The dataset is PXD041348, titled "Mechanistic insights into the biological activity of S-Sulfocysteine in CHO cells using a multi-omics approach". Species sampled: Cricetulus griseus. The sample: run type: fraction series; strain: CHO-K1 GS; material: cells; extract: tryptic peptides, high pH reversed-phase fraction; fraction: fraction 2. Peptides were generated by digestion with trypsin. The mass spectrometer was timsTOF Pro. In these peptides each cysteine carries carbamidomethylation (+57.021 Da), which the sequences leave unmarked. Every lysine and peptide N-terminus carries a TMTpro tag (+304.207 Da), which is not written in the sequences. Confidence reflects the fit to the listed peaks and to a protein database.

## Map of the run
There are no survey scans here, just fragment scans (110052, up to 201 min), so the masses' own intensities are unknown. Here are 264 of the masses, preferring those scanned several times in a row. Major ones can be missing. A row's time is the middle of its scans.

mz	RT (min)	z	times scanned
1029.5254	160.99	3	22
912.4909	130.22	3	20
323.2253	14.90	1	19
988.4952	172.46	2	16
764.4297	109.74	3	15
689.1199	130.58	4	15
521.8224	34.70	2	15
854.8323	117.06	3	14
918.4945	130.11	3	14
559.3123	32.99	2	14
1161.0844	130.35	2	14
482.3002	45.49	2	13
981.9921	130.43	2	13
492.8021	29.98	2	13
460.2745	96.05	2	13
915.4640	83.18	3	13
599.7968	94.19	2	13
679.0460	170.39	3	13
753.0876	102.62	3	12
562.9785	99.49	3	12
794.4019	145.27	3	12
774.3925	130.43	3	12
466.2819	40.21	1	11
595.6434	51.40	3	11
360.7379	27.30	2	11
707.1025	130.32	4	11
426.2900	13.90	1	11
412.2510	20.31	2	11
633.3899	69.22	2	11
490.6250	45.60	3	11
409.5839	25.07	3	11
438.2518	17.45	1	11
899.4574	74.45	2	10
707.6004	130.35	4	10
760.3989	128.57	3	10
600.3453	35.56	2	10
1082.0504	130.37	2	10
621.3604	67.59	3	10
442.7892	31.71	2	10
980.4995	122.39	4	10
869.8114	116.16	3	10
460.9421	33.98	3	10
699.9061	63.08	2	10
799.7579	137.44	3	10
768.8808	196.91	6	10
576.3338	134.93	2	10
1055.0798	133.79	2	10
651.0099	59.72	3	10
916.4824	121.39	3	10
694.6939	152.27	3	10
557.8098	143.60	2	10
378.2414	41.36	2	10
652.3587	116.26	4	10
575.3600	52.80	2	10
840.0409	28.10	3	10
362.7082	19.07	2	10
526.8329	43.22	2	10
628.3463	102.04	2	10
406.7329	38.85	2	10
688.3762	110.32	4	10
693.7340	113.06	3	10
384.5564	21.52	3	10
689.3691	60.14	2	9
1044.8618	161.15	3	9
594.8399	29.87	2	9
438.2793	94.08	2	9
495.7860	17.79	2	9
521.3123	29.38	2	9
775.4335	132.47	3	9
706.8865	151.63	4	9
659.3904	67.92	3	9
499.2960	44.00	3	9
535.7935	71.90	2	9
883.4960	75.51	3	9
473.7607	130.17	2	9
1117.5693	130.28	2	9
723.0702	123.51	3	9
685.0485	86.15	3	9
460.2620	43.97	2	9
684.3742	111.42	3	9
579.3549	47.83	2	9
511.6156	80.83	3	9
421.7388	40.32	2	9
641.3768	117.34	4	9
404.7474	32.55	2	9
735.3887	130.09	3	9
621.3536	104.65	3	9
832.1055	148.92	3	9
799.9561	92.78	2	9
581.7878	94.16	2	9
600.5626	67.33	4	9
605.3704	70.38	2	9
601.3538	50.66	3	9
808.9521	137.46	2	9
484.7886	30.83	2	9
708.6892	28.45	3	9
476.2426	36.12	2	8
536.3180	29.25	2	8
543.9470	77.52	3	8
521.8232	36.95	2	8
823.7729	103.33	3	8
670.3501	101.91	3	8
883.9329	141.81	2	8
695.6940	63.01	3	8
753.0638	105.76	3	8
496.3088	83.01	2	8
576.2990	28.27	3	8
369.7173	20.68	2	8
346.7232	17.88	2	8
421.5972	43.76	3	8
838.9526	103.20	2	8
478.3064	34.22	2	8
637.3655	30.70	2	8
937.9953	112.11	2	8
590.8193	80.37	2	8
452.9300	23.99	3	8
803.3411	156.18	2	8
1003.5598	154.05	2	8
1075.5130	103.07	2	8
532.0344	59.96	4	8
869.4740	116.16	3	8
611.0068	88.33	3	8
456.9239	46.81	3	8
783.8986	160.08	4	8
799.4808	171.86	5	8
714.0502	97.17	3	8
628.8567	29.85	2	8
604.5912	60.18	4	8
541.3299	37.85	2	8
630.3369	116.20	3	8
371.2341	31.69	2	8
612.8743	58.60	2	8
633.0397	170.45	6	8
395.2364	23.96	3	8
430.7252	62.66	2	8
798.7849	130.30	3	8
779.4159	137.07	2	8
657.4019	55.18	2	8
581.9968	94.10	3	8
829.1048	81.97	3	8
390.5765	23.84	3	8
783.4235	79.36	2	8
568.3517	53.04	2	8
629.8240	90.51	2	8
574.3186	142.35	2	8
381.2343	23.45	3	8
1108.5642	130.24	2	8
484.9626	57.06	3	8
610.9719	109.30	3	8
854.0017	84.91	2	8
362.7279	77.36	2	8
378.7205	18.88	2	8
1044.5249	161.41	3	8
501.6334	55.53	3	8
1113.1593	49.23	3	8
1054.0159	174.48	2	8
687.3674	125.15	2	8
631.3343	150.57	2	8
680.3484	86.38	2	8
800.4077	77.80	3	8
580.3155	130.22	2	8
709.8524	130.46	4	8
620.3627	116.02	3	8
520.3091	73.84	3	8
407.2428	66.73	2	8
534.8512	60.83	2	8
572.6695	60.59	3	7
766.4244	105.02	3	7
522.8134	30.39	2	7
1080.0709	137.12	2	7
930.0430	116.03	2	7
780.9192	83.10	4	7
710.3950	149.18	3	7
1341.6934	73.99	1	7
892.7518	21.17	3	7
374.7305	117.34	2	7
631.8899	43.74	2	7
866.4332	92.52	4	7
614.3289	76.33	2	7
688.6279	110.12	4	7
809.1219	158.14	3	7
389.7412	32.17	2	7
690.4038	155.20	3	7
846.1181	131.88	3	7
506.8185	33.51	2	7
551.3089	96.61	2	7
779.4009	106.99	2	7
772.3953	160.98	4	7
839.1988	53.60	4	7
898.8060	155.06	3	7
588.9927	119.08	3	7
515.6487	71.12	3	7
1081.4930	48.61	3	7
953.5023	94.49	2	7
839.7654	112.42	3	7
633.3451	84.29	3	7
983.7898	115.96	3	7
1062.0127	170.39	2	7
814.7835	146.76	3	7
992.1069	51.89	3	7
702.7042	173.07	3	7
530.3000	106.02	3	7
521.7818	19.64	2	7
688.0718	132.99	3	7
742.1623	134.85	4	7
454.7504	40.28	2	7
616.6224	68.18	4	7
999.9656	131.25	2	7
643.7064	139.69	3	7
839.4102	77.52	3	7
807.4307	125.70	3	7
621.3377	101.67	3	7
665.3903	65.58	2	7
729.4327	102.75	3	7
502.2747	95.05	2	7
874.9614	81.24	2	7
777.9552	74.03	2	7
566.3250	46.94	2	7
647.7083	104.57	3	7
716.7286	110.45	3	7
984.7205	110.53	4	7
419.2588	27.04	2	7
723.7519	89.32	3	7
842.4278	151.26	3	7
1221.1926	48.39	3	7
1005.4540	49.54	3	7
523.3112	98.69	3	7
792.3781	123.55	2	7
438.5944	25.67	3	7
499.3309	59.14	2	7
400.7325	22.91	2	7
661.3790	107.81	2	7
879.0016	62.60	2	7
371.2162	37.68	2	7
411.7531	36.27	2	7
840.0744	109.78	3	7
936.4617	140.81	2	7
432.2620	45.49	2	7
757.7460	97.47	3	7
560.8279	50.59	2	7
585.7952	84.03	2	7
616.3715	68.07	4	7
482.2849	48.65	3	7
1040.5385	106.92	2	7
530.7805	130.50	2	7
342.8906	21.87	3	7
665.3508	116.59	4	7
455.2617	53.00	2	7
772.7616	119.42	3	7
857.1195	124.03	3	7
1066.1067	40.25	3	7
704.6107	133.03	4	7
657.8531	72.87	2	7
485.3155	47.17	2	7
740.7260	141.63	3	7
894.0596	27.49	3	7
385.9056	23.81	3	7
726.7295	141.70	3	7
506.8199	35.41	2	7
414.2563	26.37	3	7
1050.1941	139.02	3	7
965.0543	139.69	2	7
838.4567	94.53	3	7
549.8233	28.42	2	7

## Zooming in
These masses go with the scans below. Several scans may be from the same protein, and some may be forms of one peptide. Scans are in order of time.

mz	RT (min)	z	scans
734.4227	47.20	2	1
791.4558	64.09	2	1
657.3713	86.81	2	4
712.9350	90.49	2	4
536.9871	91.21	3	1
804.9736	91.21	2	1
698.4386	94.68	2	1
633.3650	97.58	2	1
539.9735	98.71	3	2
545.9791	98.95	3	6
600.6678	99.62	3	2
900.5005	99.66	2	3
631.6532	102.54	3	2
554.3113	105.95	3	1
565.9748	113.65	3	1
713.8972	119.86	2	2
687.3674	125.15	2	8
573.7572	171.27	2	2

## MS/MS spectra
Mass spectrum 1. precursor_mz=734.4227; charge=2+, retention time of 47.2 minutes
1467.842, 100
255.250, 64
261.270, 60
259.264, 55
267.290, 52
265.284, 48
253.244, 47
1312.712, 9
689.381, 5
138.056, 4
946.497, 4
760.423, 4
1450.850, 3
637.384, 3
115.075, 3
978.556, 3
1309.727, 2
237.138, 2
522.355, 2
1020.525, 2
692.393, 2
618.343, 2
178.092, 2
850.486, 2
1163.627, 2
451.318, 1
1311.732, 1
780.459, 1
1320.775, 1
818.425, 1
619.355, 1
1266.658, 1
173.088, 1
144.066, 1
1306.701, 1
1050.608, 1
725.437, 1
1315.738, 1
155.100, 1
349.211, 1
Labelled peaks: 451.318 (y1) | 522.355 (y2) | 637.384 (y3) | 850.486 (y6) | 978.556 (y8) | 618.343 (b4) | 689.381 (b5) | 760.423 (b6) | 946.497 (b8) | 1467.842 (prec)
Possible peptides:
1) GQGAAAADAK, 90%
Protein: Transcription initiation factor TFIID subunit 6 (Taf6, A0A9J7FX31)

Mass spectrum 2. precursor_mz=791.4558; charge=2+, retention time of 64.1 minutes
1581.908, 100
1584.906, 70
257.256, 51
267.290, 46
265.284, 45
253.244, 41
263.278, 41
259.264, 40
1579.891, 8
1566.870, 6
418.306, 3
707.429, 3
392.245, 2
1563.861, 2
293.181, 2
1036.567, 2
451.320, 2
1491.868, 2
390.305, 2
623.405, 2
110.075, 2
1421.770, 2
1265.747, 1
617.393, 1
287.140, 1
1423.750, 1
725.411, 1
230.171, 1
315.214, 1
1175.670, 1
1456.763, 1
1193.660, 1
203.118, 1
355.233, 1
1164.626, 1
Labelled peaks: 451.320 (y1) | 707.429 (y3) | 1036.567 (y6) | 1164.626 (y7) | 418.306 (b1) | 617.393 (b3) | 390.305 (a1) | 1581.908 (prec)
Possible peptides:
1) LQAEEQQK, 90%
Protein: a variant or close relative of Tyrosine-protein phosphatase non-receptor type 23 (Ptpn23, A0A8C2MAH0)

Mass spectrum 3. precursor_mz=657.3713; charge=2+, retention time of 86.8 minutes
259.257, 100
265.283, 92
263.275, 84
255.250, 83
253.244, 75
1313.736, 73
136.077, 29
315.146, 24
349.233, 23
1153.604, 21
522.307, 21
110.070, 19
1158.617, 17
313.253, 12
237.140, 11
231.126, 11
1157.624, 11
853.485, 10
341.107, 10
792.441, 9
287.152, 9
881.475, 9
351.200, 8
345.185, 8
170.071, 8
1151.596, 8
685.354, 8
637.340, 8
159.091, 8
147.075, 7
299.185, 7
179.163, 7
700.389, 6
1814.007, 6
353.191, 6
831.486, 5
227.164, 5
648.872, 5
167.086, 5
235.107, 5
Labelled peaks: 522.307 (y4) | 792.441 (b5) | 648.872 (prec-NH3++) | 1313.736 (prec) | 136.077 (immonium Y)
Possible peptides:
1) ASISEYALR, 60%
Protein: Small ribosomal subunit protein mS33 (Mrps33, G3HGK4), if the peptide is right

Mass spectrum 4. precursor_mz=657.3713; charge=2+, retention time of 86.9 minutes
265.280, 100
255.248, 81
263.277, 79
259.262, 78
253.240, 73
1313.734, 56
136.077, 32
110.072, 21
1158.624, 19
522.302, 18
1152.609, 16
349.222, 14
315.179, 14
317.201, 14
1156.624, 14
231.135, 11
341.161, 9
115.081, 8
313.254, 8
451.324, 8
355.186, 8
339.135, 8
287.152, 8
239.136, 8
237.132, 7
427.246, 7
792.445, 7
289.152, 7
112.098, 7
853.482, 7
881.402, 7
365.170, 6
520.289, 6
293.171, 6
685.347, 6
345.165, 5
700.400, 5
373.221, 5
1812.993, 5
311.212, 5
Labelled peaks: 522.302 (y4) | 792.445 (b5) | 1313.734 (prec) | 136.077 (immonium Y)
Possible peptides:
1) ASISEYALR, 60%
Protein: Small ribosomal subunit protein mS33 (Mrps33, G3HGK4), if the peptide is right

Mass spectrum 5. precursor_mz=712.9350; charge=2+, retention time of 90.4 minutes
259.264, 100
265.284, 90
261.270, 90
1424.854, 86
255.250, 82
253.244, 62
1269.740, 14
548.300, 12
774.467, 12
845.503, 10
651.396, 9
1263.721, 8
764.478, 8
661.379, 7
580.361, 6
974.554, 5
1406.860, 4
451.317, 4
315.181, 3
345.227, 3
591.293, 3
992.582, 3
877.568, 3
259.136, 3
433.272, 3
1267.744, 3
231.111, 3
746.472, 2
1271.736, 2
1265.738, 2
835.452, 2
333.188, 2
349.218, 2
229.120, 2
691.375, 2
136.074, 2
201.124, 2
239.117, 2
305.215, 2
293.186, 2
Labelled peaks: 451.317 (y1) | 580.361 (y2) | 651.396 (y3) | 764.478 (y4) | 877.568 (y5) | 992.582 (y6) | 433.272 (b1) | 548.300 (b2) | 661.379 (b3) | 774.467 (b4) | 845.503 (b5) | 974.554 (b6) | 746.472 (y4-H2O) | 1424.854 (prec) | 305.215 (cleaved tag)
Possible peptides:
1) QDLLAEK, 90%
Protein: Guanine nucleotide-binding protein G(s) subunit alpha (GNAS, Q8R4A8)

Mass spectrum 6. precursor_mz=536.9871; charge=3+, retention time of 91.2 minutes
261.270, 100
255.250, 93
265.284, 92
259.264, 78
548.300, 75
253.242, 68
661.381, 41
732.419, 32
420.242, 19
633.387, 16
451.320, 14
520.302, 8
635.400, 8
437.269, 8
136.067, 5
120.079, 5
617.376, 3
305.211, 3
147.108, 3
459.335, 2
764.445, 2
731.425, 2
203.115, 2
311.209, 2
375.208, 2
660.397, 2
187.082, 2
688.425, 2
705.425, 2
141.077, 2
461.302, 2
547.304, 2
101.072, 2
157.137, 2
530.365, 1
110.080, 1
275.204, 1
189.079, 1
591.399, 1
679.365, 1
Labelled peaks: 451.320 (y1) | 635.400 (y3) | 764.445 (y4) | 420.242 (b1) | 548.300 (b2) | 661.381 (b3) | 732.419 (b4) | 520.302 (a2) | 633.387 (a3) | 101.072 (immonium Q) | 305.211 (cleaved tag)
Possible peptides:
1) DQLALESPK, 99%
Protein: 60S ribosomal protein L18 isoform X2 (Rpl18, A0A9J7JUB5)

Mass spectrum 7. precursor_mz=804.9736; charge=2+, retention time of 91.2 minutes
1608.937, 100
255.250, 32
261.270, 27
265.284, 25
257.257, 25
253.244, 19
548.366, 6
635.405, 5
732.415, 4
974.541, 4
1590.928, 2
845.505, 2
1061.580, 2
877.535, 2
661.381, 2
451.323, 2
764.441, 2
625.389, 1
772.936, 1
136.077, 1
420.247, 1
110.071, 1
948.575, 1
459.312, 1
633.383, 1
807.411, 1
Same neutral mass as scan 6, in a different charge state and at about the same time. Recurring here: that scan's b1, b3, b4, y1, y3 and y4.
Labelled peaks: 451.323 (y1) | 548.366 (y2) | 635.405 (y3) | 764.441 (y4) | 877.535 (y5) | 948.575 (y6) | 420.247 (b1) | 661.381 (b3) | 732.415 (b4) | 845.505 (b5) | 974.541 (b6) | 1061.580 (b7) | 633.383 (a3) | 1608.937 (prec)
Possible peptides:
1) DQLALESPK, 90%
Protein: 60S ribosomal protein L18 isoform X2 (Rpl18, A0A9J7JUB5)

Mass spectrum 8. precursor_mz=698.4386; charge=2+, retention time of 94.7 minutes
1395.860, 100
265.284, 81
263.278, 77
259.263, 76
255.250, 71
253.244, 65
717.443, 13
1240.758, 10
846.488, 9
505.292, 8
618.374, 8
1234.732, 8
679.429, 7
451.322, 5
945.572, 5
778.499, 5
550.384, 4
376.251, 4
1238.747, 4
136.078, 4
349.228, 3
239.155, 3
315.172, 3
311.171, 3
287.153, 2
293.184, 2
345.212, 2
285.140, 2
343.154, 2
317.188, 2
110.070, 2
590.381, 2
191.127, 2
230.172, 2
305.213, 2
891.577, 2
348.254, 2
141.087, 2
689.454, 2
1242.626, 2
Labelled peaks: 451.322 (y1) | 550.384 (y2) | 679.429 (y3) | 778.499 (y4) | 891.577 (y5) | 376.251 (b1) | 505.292 (b2) | 618.374 (b3) | 717.443 (b4) | 846.488 (b5) | 348.254 (a1) | 590.381 (a3) | 689.454 (a4) | 1395.860 (prec) | 305.213 (cleaved tag)
Possible peptides:
1) AELVEVK, 90%
Protein: Tyrosine-protein phosphatase non-receptor type 23 (Ptpn23, A0A8C2MAH0)

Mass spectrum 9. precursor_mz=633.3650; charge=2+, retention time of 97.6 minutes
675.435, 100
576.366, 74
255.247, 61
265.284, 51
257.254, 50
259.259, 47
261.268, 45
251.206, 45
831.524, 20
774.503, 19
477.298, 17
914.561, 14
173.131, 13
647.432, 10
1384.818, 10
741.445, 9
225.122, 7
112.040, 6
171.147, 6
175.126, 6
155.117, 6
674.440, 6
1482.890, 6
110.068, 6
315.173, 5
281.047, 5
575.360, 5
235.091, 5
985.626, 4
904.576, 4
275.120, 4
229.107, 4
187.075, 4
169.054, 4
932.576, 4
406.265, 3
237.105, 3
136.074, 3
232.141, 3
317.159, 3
Labelled peaks: 235.091 (y2) | 406.265 (b1) | 477.298 (b2) | 576.366 (b3) | 675.435 (b4) | 774.503 (b5) | 831.524 (b6) | 932.576 (b7) | 914.561 (b7-H2O) | 904.576 (a7)
Possible peptides:
1) TAVVVGTVTD, 99%
Protein: 60S ribosomal protein L18 isoform X2 (Rpl18, A0A9J7JUB5)

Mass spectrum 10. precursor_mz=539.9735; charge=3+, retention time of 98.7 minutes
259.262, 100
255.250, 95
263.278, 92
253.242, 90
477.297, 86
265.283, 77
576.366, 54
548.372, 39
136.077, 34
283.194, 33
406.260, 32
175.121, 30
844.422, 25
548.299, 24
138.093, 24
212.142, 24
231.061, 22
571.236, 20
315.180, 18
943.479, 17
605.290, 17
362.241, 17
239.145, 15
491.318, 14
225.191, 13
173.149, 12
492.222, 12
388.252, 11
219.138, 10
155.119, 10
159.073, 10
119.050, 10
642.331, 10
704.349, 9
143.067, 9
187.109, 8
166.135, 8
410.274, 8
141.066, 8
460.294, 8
Against scan 9, the neutral mass is about 352.18 Da heavier. The peaks in common include scan 9's b1, b2 and b3.
Labelled peaks: 175.121 (y1) | 605.290 (y5) | 704.349 (y6) | 844.422 (y8) | 943.479 (y9) | 406.260 (b1) | 477.297 (b2) | 576.366 (b3) | 548.372 (a3)
Possible peptides:
1) TAVVVGT(-18.01)VTDDVR, 85%
Protein: 60S ribosomal protein L18 isoform X2 (Rpl18, A0A9J7JUB5)

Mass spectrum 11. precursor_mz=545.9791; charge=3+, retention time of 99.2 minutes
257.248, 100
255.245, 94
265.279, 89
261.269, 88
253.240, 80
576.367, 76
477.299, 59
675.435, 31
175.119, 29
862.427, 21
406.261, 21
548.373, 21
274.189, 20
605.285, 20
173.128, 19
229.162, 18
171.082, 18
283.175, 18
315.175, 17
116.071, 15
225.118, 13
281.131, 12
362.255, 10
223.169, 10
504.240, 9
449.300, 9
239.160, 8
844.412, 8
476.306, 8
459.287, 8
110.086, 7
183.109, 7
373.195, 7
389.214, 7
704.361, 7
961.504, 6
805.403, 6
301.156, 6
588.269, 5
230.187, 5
Compared with scan 10, this peptide measures about 18.02 Da heavier. The peaks in common include scan 10's b1, b2, b3, y1, y5 and y6. Shifted by that mass: scan 10's y8 to 862.427, y9 to 961.504.
Labelled peaks: 175.119 (y1) | 274.189 (y2) | 389.214 (y3) | 504.240 (y4) | 605.285 (y5) | 704.361 (y6) | 805.403 (y7) | 862.427 (y8) | 961.504 (y9) | 406.261 (b1) | 477.299 (b2) | 576.367 (b3) | 675.435 (b4) | 588.269 (y5-NH3) | 844.412 (y8-H2O) | 459.287 (b2-H2O) | 449.300 (a2) | 548.373 (a3)
Possible peptides:
1) TAVVVGTVTDDVR, 99%
Protein: 60S ribosomal protein L18 isoform X2 (Rpl18, A0A9J7JUB5)

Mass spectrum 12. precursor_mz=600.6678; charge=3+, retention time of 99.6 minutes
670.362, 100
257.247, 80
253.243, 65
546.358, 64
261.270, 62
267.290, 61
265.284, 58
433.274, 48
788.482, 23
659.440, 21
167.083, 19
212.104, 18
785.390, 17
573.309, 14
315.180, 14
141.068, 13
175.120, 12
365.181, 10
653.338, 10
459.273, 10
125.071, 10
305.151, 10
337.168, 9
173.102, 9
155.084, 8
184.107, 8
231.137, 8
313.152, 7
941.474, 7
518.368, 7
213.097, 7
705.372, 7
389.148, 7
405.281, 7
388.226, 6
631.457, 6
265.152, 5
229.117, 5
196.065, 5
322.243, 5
Labelled peaks: 175.120 (y1) | 388.226 (y3) | 459.273 (y4) | 573.309 (y5) | 670.362 (y6) | 785.390 (y7) | 941.474 (y9) | 433.274 (b1) | 546.358 (b2) | 659.440 (b3) | 788.482 (b4) | 653.338 (y6-NH3) | 405.281 (a1) | 518.368 (a2) | 631.457 (a3) | 184.107 (PN-CO internal) | 212.104 (PN internal)
Possible peptides:
1) QLLEAGVDPNAVNR, 99%
Protein: Cyclin dependent kinase inhibitor 2B (LOC113833995, A0A8C2M2W4)

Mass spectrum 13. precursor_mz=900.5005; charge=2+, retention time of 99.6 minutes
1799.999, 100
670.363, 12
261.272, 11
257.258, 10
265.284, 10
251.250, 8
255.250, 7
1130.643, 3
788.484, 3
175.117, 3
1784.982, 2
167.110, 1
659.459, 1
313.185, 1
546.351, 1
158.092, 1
The same neutral mass as scan 12, at another charge and at about the same time. The peaks in common include that scan's b2, b4, y1 and y6.
Labelled peaks: 175.117 (y1) | 670.363 (y6) | 546.351 (b2) | 788.484 (b4) | 1130.643 (b8) | 158.092 (y1-NH3) | 1799.999 (prec)
Possible peptides:
1) QLLEAGVDPNAVNR, 90%
Protein: Cyclin dependent kinase inhibitor 2B (LOC113833995, A0A8C2M2W4)

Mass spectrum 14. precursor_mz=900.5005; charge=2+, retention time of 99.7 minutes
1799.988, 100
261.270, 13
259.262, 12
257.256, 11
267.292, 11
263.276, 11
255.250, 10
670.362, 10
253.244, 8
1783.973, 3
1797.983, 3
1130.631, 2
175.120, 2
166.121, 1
The same precursor as scan 13 and at about the same time. Recurring here: scan 13's b8, y1 and y6.
Labelled peaks: 175.120 (y1) | 670.362 (y6) | 1130.631 (b8) | 1799.988 (prec)
Possible peptides:
1) QLLEAGVDPNAVNR, 60%
Protein: Cyclin dependent kinase inhibitor 2B (LOC113833995, A0A8C2M2W4), if the peptide is right

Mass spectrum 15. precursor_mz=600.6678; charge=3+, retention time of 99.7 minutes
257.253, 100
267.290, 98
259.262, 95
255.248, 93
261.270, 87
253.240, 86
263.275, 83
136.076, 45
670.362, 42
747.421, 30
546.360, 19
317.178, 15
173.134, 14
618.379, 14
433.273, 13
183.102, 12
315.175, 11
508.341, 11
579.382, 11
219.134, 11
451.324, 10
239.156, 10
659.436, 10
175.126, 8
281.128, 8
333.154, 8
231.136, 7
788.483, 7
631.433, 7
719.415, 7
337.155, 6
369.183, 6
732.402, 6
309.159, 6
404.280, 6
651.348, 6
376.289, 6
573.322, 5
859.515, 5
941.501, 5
Same precursor as scan 12 and at about the same time. Recurring here: that scan's b1, b2, b3, b4 and y6.
Labelled peaks: 670.362 (y6) | 433.273 (b1) | 546.360 (b2) | 659.436 (b3) | 788.483 (b4) | 859.515 (b5)
Possible peptides:
1) QLLEAGVDPNAVNR, 90%
Protein: Cyclin dependent kinase inhibitor 2B (LOC113833995, A0A8C2M2W4)

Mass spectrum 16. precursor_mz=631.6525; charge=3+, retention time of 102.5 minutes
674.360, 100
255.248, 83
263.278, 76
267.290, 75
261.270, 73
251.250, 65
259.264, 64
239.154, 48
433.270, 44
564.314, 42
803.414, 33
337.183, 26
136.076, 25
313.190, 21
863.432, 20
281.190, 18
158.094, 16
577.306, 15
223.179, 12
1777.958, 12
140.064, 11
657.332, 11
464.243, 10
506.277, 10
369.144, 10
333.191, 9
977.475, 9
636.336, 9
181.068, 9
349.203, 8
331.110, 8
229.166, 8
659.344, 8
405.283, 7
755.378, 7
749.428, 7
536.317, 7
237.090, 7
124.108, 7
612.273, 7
Labelled peaks: 506.277 (y4) | 577.306 (y5) | 674.360 (y6) | 803.414 (y7) | 433.270 (b1) | 564.314 (b2) | 863.432 (b5) | 977.475 (b6) | 158.094 (y1-NH3) | 657.332 (y6-NH3) | 405.283 (a1) | 536.317 (a2)
Possible peptides:
1) QMPSDNLEPAFSPR, 99%
Protein: BRISC complex subunit Abraxas 2 (Abraxas2, A0A9J7FTA0)

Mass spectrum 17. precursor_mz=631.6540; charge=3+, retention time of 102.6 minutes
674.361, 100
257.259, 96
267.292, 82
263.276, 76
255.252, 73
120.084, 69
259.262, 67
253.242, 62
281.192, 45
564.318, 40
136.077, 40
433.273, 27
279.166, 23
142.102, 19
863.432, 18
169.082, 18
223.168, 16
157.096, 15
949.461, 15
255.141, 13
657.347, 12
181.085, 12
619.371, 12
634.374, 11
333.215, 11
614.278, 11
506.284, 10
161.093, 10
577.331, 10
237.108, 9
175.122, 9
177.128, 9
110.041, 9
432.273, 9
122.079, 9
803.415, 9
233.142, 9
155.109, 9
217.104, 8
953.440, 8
Same precursor as scan 16 and at about the same time. Shared peaks include that scan's b1, b2, b5, y4, y6 and y7.
Labelled peaks: 175.122 (y1) | 506.284 (y4) | 674.361 (y6) | 803.415 (y7) | 433.273 (b1) | 564.318 (b2) | 863.432 (b5) | 255.141 (y2-NH3) | 657.347 (y6-NH3) | 120.084 (immonium F)
Possible peptides:
1) QMPSDNLEPAFSPR, 90%
Protein: BRISC complex subunit Abraxas 2 (Abraxas2, A0A9J7FTA0)

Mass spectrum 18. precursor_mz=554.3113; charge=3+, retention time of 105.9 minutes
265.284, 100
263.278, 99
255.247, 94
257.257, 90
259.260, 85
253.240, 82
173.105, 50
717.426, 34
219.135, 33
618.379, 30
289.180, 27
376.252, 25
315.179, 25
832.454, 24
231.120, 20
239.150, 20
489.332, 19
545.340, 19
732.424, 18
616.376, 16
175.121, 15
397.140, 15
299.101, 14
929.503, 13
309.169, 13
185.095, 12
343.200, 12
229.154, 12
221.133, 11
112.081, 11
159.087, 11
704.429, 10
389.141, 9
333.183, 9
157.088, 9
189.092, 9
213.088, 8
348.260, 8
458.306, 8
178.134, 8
Labelled peaks: 175.121 (y1) | 458.306 (y4) | 545.340 (y5) | 616.376 (y6) | 717.426 (y7) | 832.454 (y8) | 929.503 (y9) | 376.252 (b1) | 489.332 (b2) | 618.379 (b3) | 732.424 (b4) | 348.260 (a1) | 704.429 (a4)
Possible peptides:
1) ALENPDTASLLGR, 99%
Protein: Tyrosine-protein phosphatase non-receptor type 23 (Ptpn23, A0A8C2MAH0)

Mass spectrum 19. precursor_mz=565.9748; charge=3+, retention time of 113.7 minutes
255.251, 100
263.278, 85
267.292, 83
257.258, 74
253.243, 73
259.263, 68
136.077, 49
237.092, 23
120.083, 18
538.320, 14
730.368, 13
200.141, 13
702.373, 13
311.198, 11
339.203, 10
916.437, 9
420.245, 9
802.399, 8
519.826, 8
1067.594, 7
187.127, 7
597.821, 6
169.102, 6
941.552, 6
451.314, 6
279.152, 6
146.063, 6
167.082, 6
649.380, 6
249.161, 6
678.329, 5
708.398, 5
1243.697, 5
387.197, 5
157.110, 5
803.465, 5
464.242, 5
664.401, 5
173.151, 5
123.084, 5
Labelled peaks: 451.314 (y1) | 420.245 (b1) | 730.368 (b3) | 916.437 (b5) | 649.380 (y3-H2O) | 702.373 (a3) | 120.083 (immonium F) | 136.077 (immonium Y)
Possible peptides:
1) DFYADLESK, 40%
Protein: Tyrosine-protein phosphatase non-receptor type 23 (Ptpn23, A0A8C2MAH0), if the peptide is right

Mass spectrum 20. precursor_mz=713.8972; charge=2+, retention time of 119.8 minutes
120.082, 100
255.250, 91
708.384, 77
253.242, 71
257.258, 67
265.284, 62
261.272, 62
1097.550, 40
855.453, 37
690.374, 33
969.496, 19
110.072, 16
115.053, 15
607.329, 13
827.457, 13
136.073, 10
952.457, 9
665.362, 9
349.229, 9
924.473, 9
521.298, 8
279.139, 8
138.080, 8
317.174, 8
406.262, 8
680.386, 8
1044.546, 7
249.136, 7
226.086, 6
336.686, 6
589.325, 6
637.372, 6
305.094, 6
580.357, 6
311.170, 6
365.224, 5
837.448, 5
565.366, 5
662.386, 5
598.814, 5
Labelled peaks: 406.262 (b1) | 708.384 (b4) | 855.453 (b5) | 969.496 (b6) | 1097.550 (b7) | 589.325 (b3-H2O) | 690.374 (b4-H2O) | 837.448 (b5-H2O) | 680.386 (a4) | 827.457 (a5) | 120.082 (immonium F)
Possible peptides:
1) TNSTFNQVVL, 99%
Protein: 60S ribosomal protein L18 isoform X2 (Rpl18, A0A9J7JUB5)

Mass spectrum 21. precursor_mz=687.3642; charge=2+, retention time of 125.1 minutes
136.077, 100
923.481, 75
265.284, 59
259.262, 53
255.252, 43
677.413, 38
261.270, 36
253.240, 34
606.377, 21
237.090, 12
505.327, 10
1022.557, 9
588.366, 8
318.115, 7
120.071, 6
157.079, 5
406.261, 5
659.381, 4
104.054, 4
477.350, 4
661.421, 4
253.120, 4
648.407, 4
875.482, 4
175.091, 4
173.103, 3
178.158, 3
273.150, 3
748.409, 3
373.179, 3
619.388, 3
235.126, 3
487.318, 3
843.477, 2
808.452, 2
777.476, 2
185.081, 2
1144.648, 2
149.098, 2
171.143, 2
Labelled peaks: nothing assigned
Possible peptides: unknown

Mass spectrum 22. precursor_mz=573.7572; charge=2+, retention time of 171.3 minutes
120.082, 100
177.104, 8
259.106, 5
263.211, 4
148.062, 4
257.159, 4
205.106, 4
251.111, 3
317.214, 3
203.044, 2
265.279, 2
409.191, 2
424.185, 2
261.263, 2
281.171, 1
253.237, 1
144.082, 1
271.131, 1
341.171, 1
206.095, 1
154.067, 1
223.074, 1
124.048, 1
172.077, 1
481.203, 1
Labelled peaks: nothing assigned
Possible peptides: no peptide assigned

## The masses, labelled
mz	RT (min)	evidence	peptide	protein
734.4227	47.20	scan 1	GQGAAAADAK	Taf6
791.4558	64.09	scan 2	LQAEEQQK	a variant or close relative of Ptpn23
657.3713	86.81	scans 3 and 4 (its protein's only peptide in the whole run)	ASISEYALR (uncertain)	Mrps33, if the peptide is right (rests on one peptide)
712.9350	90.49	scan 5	QDLLAEK	GNAS
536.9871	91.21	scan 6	DQLALESPK	Rpl18
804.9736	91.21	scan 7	DQLALESPK	Rpl18
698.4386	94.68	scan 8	AELVEVK	Ptpn23
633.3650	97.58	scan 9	TAVVVGTVTD	Rpl18
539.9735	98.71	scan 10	TAVVVGT(-18.01)VTDDVR	Rpl18
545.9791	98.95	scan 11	TAVVVGTVTDDVR	Rpl18
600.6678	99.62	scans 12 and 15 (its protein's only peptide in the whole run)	QLLEAGVDPNAVNR	Cyclin dependent kinase inhibitor 2B (A0A8C2M2W4) (rests on one peptide)
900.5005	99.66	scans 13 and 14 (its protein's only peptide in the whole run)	QLLEAGVDPNAVNR	Cyclin dependent kinase inhibitor 2B (A0A8C2M2W4) (rests on one peptide)
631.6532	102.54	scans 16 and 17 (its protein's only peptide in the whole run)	QMPSDNLEPAFSPR	Abraxas2 (rests on one peptide)
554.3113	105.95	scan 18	ALENPDTASLLGR	Ptpn23
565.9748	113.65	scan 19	DFYADLESK (only a guess)	Ptpn23, if the peptide is right
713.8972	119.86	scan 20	TNSTFNQVVL	Rpl18
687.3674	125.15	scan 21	unknown	-
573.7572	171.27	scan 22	unknown	-

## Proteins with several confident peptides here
- Scans 2, 8 and 18: 3 peptides of Tyrosine-protein phosphatase non-receptor type 23 (Ptpn23, A0A8C2MAH0) or of its close relatives. Scan 19 may belong here too.
- Scans 6, 7, 9, 10, 11 and 20: 4 peptides of 60S ribosomal protein L18 isoform X2 (Rpl18, A0A9J7JUB5). These scans cover residues 39-48, 79-91 and 124-132 of its 188 residues.